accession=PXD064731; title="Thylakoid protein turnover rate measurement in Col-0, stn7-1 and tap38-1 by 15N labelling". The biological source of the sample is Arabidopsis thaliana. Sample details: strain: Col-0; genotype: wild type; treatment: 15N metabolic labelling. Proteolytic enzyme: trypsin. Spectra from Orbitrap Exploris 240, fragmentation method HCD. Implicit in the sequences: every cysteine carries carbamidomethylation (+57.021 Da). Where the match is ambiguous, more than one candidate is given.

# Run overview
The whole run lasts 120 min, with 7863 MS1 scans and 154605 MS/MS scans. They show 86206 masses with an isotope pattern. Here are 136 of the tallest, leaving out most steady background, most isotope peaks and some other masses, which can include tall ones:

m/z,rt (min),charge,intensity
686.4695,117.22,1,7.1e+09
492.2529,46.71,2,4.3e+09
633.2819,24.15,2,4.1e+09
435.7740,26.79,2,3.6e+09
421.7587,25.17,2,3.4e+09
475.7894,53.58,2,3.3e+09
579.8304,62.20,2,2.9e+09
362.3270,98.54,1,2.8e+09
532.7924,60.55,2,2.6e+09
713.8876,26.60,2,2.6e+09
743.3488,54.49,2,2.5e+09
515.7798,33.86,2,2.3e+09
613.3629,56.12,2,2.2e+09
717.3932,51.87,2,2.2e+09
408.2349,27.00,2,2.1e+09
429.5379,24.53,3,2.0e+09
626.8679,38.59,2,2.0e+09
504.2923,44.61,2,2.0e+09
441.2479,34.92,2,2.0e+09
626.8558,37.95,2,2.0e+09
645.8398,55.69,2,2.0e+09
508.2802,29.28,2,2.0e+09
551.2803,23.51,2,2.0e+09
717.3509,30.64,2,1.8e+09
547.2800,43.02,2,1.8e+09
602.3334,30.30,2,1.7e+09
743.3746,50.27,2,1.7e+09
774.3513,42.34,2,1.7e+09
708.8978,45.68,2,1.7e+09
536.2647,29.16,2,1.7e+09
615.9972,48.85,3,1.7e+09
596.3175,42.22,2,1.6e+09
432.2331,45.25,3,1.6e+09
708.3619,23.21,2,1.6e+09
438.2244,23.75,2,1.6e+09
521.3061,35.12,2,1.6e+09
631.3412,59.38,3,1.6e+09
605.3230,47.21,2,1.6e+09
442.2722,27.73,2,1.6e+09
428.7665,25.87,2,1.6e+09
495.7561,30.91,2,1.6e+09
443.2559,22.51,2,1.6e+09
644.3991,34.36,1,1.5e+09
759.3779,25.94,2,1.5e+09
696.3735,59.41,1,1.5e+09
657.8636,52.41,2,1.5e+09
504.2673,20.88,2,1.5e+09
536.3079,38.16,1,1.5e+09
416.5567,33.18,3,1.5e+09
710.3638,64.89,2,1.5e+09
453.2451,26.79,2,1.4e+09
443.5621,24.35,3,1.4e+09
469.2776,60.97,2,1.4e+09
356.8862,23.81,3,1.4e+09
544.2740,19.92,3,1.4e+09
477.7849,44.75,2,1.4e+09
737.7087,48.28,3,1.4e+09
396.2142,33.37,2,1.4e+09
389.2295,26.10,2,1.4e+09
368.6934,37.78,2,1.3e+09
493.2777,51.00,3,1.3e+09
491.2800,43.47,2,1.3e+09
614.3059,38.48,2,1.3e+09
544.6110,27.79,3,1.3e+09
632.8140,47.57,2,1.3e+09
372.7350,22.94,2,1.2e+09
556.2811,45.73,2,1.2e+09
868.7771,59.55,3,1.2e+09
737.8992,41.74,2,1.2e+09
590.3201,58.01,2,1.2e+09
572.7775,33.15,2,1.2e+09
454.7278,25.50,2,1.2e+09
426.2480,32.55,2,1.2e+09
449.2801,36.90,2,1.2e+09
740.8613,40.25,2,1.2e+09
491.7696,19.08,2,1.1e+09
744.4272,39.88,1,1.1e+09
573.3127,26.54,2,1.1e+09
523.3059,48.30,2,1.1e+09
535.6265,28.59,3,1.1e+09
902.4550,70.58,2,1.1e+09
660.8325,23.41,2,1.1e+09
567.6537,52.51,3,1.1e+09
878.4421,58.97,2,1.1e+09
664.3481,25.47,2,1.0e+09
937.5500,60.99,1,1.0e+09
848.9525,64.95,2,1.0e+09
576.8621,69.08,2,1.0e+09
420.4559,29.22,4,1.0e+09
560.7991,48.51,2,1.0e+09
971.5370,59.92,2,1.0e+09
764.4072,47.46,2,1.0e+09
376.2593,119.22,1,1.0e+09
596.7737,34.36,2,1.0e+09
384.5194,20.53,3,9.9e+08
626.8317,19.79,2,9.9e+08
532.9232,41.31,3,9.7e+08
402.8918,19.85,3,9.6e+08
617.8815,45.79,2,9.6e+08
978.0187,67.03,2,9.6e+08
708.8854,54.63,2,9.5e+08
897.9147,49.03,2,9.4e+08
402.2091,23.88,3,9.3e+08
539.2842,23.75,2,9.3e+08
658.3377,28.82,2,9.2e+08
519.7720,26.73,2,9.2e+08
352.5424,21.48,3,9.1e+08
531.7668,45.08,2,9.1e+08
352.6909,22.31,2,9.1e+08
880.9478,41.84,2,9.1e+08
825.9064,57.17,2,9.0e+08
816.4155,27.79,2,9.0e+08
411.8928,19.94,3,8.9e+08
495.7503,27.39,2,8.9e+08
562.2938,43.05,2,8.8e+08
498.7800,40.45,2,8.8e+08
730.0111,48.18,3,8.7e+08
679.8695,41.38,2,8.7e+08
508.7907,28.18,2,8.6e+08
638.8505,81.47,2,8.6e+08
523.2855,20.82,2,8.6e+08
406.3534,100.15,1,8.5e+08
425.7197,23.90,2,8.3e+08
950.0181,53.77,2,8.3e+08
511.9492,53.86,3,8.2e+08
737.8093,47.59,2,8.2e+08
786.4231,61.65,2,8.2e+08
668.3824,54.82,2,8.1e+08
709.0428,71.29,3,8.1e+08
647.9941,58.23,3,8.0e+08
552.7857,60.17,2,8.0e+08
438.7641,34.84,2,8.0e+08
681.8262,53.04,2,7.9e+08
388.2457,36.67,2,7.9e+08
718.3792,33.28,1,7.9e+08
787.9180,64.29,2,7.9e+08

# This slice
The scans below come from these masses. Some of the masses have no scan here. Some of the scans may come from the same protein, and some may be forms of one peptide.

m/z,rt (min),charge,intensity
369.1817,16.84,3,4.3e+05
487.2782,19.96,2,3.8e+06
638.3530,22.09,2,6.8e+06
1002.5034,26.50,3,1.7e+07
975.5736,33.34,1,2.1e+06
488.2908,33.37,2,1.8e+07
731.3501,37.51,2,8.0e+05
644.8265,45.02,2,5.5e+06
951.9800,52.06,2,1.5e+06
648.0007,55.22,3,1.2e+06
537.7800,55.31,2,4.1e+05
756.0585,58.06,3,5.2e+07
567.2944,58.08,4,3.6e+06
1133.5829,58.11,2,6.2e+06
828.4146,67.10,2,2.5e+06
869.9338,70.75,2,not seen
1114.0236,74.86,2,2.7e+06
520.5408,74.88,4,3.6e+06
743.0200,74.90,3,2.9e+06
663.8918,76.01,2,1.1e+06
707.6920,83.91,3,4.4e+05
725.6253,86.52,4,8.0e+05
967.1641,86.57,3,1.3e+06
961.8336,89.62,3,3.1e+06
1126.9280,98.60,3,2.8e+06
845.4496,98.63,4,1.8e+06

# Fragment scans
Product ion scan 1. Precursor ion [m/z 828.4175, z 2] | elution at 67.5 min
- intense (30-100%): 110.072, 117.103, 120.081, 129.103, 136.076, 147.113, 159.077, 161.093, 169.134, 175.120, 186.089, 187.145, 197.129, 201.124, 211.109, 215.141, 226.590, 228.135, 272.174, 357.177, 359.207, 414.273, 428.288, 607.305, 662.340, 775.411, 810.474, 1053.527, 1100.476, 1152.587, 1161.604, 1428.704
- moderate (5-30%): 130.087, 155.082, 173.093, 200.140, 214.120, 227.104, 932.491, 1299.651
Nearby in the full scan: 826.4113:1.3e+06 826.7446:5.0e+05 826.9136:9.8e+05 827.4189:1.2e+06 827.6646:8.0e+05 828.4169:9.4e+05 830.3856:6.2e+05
Explained peaks:
136.076: immonium Y
120.081: immonium F
228.135: b2+
129.103: y1-H2O+
357.177: b3+
1053.527: y9+
662.340: y6+
147.113: y1+
1428.704: y12+
211.109: b2-NH3+
775.411: y7+
1152.587: y10+
200.140: a2+
1299.651: y11+
130.087: y1-NH3+
Peptide matches:
#1 VQQ(deam)FVDYIADLESK, high

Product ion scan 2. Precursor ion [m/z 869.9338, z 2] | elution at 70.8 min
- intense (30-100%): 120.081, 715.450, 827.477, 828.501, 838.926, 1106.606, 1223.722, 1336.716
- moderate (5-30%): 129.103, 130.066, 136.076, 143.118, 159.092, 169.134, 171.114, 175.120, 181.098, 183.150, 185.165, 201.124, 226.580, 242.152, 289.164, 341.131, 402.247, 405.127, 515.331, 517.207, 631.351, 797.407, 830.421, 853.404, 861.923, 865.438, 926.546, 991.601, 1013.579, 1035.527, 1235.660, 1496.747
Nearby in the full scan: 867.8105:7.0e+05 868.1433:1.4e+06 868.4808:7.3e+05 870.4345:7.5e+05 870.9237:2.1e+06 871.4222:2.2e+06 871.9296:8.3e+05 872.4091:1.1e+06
Explained peaks:
120.081: immonium F
143.118: a2+
129.103: y1-H2O+
865.438: y7+
171.114: b2+
242.152: b3+
1035.527: y9+
Peptide matches:
#1 GLADFEAAVCLCTALK, fairly high
Probably co-isolated: M(ox)PCTEDYLSLILNR (2+, m/z 870.92): y1+ 175.120, y2+ 289.164, y3+ 402.247, b3+ 405.127, y4+ 515.331, y6+ 715.450, y10+ 1235.660, y11+ 1336.716, y12+ 1496.747

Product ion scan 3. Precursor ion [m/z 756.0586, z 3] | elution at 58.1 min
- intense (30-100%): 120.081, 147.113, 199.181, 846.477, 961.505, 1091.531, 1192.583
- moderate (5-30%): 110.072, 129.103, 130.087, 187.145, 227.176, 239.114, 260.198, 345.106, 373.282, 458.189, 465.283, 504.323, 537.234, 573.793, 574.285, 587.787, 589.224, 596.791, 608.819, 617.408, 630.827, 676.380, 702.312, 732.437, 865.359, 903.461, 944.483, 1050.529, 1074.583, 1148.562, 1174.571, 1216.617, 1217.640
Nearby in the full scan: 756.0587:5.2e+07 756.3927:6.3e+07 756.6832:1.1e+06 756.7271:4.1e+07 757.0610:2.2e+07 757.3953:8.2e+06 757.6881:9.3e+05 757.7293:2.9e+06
Explained peaks:
147.113: y1+
120.081: immonium F
130.087: y1-NH3+
129.103: y1-H2O+
608.819: y11++
1216.617: y11+
574.285: b11++
903.461: b9+
1050.529: b10+
537.234: y4+
Peptide matches:
#1 YAKPESGIGFPGALELVTECK, fairly high

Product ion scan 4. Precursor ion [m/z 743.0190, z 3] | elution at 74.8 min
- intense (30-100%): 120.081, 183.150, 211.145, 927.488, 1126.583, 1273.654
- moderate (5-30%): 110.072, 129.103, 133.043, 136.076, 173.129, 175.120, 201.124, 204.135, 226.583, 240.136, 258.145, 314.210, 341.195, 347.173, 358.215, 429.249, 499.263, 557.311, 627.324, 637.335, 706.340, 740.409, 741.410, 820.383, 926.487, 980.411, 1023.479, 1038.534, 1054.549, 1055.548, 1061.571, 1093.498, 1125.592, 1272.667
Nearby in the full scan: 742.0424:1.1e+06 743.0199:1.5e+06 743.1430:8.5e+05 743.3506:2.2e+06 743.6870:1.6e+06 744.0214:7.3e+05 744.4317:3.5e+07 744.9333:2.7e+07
Explained peaks:
120.081: immonium F
980.411: y8+
820.383: y7+
1093.498: y9+
240.136: b3-H2O+
706.340: y6+
133.043: immonium C(cam)
175.120: y1+
258.145: b3+
Peptide matches:
#1 VSAVLFDMDGVLCNSEDLSR, fairly high

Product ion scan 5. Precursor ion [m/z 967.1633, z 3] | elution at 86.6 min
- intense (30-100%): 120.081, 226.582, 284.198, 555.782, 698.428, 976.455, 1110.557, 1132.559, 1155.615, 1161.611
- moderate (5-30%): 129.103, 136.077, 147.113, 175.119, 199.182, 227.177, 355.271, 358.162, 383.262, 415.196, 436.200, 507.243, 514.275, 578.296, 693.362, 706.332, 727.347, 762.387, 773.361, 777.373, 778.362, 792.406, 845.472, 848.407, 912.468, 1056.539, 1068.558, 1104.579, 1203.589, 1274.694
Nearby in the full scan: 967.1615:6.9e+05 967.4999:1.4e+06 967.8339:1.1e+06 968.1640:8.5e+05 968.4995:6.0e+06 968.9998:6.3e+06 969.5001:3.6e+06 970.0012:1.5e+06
Explained peaks:
1132.559: y11+
284.198: b3+
1155.615: b11+
976.455: y9+
355.271: a4+
383.262: b4+
175.119: y1+
777.373: y7+
848.407: y8+
358.162: int(IED)
507.243: y4+
1056.539: b10+
1203.589: y12+
1068.558: y11-CH4SO+
227.177: b2+
706.332: y6+
912.468: y9-CH4SO+
199.182: a2+
436.200: y3+
514.275: y5-CH4SO+
Peptide matches:
#1 ILGVPTSECVVIEDALAGVQAAQAANM(ox)R, high

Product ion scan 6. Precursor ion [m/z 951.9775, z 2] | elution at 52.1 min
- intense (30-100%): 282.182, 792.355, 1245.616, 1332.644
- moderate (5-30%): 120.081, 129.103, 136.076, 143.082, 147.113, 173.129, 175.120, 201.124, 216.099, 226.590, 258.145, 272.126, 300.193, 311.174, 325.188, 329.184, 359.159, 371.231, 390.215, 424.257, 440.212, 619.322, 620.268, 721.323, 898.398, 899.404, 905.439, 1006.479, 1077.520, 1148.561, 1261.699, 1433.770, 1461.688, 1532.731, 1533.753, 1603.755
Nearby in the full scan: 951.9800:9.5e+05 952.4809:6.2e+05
Explained peaks:
1245.616: y12+
1332.644: y13+
282.182: b3-H2O+
792.355: y7+
1461.688: y14+
129.103: y1-H2O+
1532.731: y15+
1006.479: y9+
329.184: int(SVAA)
371.231: b4+
721.323: y6+
1077.520: y10+
201.124: b2+
300.193: b3+
147.113: y1+
258.145: int(SVA)
359.159: int(AAES)
143.082: int(AA)
1148.561: y11+
1603.755: y16+
905.439: y8+
390.215: y3+
173.129: a2+
424.257: b5-H2O+
620.268: y5+
272.126: int(AAE)
Peptide matches:
#1 LSVAAESPAATIATDDWGK, high

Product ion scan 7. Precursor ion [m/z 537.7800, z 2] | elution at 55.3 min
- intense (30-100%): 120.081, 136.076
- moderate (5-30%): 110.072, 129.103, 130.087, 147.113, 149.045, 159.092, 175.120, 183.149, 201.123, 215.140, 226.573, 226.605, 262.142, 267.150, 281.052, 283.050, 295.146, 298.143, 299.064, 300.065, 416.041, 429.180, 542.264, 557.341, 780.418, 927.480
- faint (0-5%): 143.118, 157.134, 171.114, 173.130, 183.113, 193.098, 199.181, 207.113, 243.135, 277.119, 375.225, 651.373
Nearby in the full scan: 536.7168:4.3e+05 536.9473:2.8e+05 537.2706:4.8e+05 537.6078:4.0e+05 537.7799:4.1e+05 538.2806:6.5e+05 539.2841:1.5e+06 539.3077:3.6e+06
Explained peaks:
120.081: immonium F
136.076: immonium Y
267.150: a2+
129.103: y1-H2O+
780.418: y6+
147.113: y1+
262.142: y2+
927.480: y7+
130.087: y1-NH3+
295.146: b2+
215.140: int(EI-CO)
243.135: int(EI)
375.225: y3+
277.119: int(FE)
651.373: y5+
Peptide matches:
#1 FFEIYLDK, high

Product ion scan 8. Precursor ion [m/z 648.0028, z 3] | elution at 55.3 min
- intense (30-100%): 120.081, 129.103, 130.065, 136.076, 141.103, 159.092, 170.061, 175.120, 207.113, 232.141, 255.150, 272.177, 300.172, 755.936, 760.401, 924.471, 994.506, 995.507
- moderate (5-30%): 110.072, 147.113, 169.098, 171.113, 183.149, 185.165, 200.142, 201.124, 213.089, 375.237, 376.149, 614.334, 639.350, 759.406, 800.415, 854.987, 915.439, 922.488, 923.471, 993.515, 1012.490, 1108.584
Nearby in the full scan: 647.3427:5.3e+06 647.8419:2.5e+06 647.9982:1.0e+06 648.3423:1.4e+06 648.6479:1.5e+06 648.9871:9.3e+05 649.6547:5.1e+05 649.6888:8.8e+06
Explained peaks:
136.076: immonium Y
159.092: immonium W
175.120: y1+
1012.490: y7+
614.334: y4+
800.415: y5+
915.439: y6+
Peptide matches:
#1 LKELAPYDPDWYYIR, fairly high

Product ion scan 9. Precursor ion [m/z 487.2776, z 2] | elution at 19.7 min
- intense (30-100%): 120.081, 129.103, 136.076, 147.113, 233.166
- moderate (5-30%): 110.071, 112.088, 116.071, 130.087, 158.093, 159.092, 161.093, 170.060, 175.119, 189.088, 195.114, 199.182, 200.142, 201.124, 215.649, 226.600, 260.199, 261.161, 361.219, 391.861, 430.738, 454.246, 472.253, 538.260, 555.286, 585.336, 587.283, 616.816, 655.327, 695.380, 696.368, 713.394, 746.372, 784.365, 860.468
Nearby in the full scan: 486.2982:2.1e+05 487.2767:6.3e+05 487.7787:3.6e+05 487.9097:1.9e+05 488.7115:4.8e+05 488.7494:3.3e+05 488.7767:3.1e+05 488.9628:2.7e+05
Explained peaks:
129.103: y1-H2O+
120.081: immonium F
233.166: a2+
147.113: y1+
110.071: immonium H
860.468: y7+
713.394: y6+
130.087: y1-NH3+
585.336: y5+
696.368: y6-NH3+
472.253: y4+
261.161: b2+
695.380: y6-H2O+
161.093: int(TS-CO)
430.738: y7++
189.088: int(TS)
454.246: y4-H2O+
361.219: a3+
Peptide matches:
#1 IFQIHTSK, high

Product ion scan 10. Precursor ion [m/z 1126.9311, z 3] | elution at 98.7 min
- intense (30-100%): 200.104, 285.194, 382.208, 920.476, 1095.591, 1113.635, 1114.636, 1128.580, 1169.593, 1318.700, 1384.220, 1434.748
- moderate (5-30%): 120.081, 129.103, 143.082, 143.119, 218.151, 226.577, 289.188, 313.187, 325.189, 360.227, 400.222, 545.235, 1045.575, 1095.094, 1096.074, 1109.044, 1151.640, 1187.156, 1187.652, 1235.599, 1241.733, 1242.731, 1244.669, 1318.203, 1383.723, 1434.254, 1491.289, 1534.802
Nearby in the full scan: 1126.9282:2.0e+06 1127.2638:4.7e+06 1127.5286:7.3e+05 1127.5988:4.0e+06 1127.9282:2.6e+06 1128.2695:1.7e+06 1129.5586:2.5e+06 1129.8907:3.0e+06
Explained peaks:
1114.636: y11+ 13C
1113.635: y11+
200.104: b3+
382.208: b5-H2O+
285.194: a4+
129.103: y1-H2O+
289.188: y3+
400.222: b5+
1242.731: y12+ 13C
120.081: immonium F
1241.733: y12+
313.187: b4+
143.082: b2+
360.227: y4+
218.151: y2+
Peptide matches:
#1 AAGLSLTMFDAIVSADAFENLKPAPDIFLAAAK, fairly high

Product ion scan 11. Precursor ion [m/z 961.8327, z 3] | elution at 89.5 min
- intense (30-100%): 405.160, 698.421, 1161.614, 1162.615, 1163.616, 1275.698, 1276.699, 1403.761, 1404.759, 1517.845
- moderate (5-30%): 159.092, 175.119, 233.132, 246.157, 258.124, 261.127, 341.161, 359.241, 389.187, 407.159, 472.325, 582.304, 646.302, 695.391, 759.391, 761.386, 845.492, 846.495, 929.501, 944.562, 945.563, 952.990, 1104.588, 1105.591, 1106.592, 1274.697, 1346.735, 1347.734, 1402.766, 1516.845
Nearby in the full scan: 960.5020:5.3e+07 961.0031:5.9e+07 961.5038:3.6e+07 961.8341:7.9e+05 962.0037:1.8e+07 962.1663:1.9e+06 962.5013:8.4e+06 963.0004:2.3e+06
Explained peaks:
1517.845: y13-H2O+
159.092: immonium W
1105.591: y18++
175.119: y1+
359.241: y3+
472.325: y4+
Peptide matches:
#1 M(ox)ANEVILLDFWPSMFGMRTRIALR, very low
#2 GMISDIFLAGVGTSSTTLIWAMTELIR, very low
More than one sequence is compatible with the scan.

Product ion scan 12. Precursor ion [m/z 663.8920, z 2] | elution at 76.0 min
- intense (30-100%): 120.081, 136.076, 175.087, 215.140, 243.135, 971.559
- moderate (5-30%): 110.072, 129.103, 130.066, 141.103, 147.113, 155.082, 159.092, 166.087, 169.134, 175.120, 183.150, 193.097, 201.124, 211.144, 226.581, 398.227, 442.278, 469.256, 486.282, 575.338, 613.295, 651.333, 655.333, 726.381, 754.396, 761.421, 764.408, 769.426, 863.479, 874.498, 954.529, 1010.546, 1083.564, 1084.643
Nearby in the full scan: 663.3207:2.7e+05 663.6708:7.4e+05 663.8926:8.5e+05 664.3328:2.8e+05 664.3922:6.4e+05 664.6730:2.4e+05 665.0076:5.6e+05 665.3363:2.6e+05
Explained peaks:
243.135: b2+
971.559: y8+
215.140: a2+
761.421: y6+
183.150: int(LP-CO)
486.282: y8++
211.144: int(LP)
159.092: immonium W
129.103: y1-H2O+
147.113: y1+
1084.643: y9+
874.498: y7+
575.338: y5+
726.381: int(PLWTDI)
954.529: y8-NH3+
Peptide matches:
#1 IELPLWTDIVK, high

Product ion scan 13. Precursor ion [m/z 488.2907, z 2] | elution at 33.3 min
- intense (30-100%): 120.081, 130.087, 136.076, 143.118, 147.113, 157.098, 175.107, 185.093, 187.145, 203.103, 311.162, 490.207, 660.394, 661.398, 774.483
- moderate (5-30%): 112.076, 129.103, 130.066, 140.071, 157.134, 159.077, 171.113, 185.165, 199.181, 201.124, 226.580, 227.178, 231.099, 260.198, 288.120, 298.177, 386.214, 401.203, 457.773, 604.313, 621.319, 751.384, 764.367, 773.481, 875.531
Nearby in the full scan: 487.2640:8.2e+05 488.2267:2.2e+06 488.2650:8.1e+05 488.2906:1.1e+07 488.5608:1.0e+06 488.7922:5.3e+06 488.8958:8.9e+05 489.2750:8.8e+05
Explained peaks:
130.087: y1-NH3+
175.107: a2+
203.103: b2+
185.093: b2-H2O+
147.113: y1+
660.394: y6+
401.203: int(LSEA)
129.103: y1-H2O+
260.198: y2+
773.481: y7+
288.120: int(SEA)
298.177: b3-H2O+
Peptide matches:
#1 TTLSEAILK, high

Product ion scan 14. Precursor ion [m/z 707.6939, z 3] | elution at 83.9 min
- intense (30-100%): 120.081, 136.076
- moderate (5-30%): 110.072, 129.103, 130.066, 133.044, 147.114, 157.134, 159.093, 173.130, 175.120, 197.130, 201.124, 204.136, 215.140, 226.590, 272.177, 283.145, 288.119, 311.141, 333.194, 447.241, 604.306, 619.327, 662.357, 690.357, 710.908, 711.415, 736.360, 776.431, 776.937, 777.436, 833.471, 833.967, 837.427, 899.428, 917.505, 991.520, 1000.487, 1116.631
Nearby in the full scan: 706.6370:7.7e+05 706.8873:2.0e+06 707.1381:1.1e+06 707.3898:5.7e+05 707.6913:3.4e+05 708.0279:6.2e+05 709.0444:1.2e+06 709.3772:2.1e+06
Explained peaks:
120.081: immonium F
136.076: immonium Y
837.427: y7+
690.357: y6+
1000.487: y8+
159.093: immonium W
619.327: y5+
283.145: int(YF-CO)
129.103: y1-H2O+
173.130: int(SL-CO)
311.141: int(YF)
147.114: y1+
662.357: b7+
201.124: int(SL)
333.194: y2+
133.044: immonium C(cam)
447.241: y3+
Peptide matches:
#1 YGSLGIALSCVYFAATNWK, fairly high

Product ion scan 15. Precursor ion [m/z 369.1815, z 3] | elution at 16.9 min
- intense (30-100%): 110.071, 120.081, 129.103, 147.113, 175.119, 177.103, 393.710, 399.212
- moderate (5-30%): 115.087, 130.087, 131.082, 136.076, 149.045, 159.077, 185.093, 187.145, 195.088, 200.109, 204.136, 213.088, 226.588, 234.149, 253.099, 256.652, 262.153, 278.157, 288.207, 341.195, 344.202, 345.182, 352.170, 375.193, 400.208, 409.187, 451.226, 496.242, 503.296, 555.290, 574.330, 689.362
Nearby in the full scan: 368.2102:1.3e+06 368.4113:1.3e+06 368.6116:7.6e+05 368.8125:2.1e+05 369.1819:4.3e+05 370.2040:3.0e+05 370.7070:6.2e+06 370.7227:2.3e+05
Explained peaks:
120.081: immonium F
177.103: a2+
175.119: y1+
393.710: y7++
689.362: y6+
503.296: y4+
574.330: y5+
451.226: y8++
345.182: y6++
Peptide matches:
#1 GFDPDAAKER, high

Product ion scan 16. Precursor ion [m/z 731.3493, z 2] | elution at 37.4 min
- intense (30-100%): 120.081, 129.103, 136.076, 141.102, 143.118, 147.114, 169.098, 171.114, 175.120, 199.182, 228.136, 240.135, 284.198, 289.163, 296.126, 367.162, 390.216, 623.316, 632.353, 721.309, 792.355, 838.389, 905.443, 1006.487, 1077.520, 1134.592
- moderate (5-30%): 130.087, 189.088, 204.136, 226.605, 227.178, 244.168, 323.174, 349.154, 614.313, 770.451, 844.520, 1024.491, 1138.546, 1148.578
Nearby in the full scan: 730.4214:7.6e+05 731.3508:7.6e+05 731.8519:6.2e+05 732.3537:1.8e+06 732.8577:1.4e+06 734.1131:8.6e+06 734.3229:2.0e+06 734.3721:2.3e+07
Compared with scan 6, this peptide measures about 441.26 Da lighter. The peaks in common include scan 6's y1+, y3+, y6+, y7+, y8+, y9+, y10+ and y11+.
Explained peaks:
792.355: y7+
129.103: y1-H2O+
1006.487: y9+
905.443: y8+
240.135: int(PAA)
1077.520: y10+
721.309: y6+
147.114: y1+
367.162: b4-H2O+
623.316: y12++
296.126: b3-H2O+
390.216: y3+
614.313: y12-H2O++
204.136: y2+
130.087: y1-NH3+
1148.578: y11+
189.088: a2+
Peptide matches:
#1 ESPAATIATDDWGK, high

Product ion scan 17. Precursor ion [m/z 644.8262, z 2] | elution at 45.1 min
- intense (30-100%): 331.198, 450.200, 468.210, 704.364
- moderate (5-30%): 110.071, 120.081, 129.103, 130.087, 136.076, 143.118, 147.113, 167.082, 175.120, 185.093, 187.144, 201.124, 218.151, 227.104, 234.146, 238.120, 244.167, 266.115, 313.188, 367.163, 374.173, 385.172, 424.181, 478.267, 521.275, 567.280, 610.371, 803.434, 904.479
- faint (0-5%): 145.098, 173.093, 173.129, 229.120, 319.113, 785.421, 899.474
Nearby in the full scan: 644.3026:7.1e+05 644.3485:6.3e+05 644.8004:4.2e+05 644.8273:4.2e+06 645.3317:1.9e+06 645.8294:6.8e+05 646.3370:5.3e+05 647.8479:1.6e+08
Explained peaks:
704.364: y6+
331.198: y3+
468.210: b5-H2O+
478.267: y4+
147.113: y1+
120.081: immonium F
129.103: y1-H2O+
185.093: a2+
227.104: int(PE)
803.434: y7+
367.163: b4-H2O+
385.172: b4+
904.479: y8+
374.173: int(PEF)
130.087: y1-NH3+
567.280: b6-H2O+
201.124: int(TV)
234.146: y2+
313.188: y3-H2O+
266.115: b3-H2O+
145.098: int(TA-CO)
173.129: int(TV-CO)
173.093: int(TA)
785.421: y7-H2O+
Peptide matches:
#1 (pyro)-QTATTVPEFPSK, high

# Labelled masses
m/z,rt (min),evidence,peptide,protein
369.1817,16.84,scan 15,GFDPDAAKER,SOQ1
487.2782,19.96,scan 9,IFQIHTSK,RPT2A (or a close relative)
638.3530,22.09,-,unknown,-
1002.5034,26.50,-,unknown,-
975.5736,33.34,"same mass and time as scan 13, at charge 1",TTLSEAILK,SOQ1
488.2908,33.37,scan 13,TTLSEAILK,SOQ1
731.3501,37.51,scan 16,ESPAATIATDDWGK,SOQ1
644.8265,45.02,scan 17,(pyro)-QTATTVPEFPSK,SOQ1
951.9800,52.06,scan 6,LSVAAESPAATIATDDWGK,SOQ1
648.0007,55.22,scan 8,LKELAPYDPDWYYIR,RPS19B (or a close relative)
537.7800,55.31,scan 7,FFEIYLDK,SOQ1
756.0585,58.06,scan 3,YAKPESGIGFPGALELVTECK,SOQ1
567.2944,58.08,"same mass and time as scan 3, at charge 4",YAKPESGIGFPGALELVTECK,SOQ1
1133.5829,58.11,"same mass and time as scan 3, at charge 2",YAKPESGIGFPGALELVTECK,SOQ1
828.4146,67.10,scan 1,VQQ(deam)FVDYIADLESK,SOQ1
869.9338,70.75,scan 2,GLADFEAAVCLCTALK,At4g00165
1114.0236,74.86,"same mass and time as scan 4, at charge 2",VSAVLFDMDGVLCNSEDLSR,SOQ1
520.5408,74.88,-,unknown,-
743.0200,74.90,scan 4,VSAVLFDMDGVLCNSEDLSR,SOQ1
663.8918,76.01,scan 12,IELPLWTDIVK,RPS19B (or a close relative)
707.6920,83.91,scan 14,YGSLGIALSCVYFAATNWK,SOQ1
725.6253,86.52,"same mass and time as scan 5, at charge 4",ILGVPTSECVVIEDALAGVQAAQAANM(ox)R,SOQ1
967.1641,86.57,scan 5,ILGVPTSECVVIEDALAGVQAAQAANM(ox)R,SOQ1
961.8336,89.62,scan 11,M(ox)ANEVILLDFWPSMFGMRTRIALR (only a guess),-
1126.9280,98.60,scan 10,AAGLSLTMFDAIVSADAFENLKPAPDIFLAAAK,SOQ1
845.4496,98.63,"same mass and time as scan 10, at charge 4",AAGLSLTMFDAIVSADAFENLKPAPDIFLAAAK,SOQ1

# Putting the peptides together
- Scans 1, 3, 4, 5, 6, 7, 10, 13, 14, 15, 16 and 17: 12 peptides of Protein SUPPRESSOR OF QUENCHING 1, chloroplastic (SOQ1, Q8VZ10). These scans cover residues 55-93, 135-173, 196-256, 262-270, 328-346 and 377-402 of its 1055 residues.
- Scans 8 and 12: 2 peptides of Small ribosomal subunit protein eS19y (RPS19B, Q9LF30). These scans cover residues 29-39 and 43-57 of its 143 residues. Each could also come from a close relative.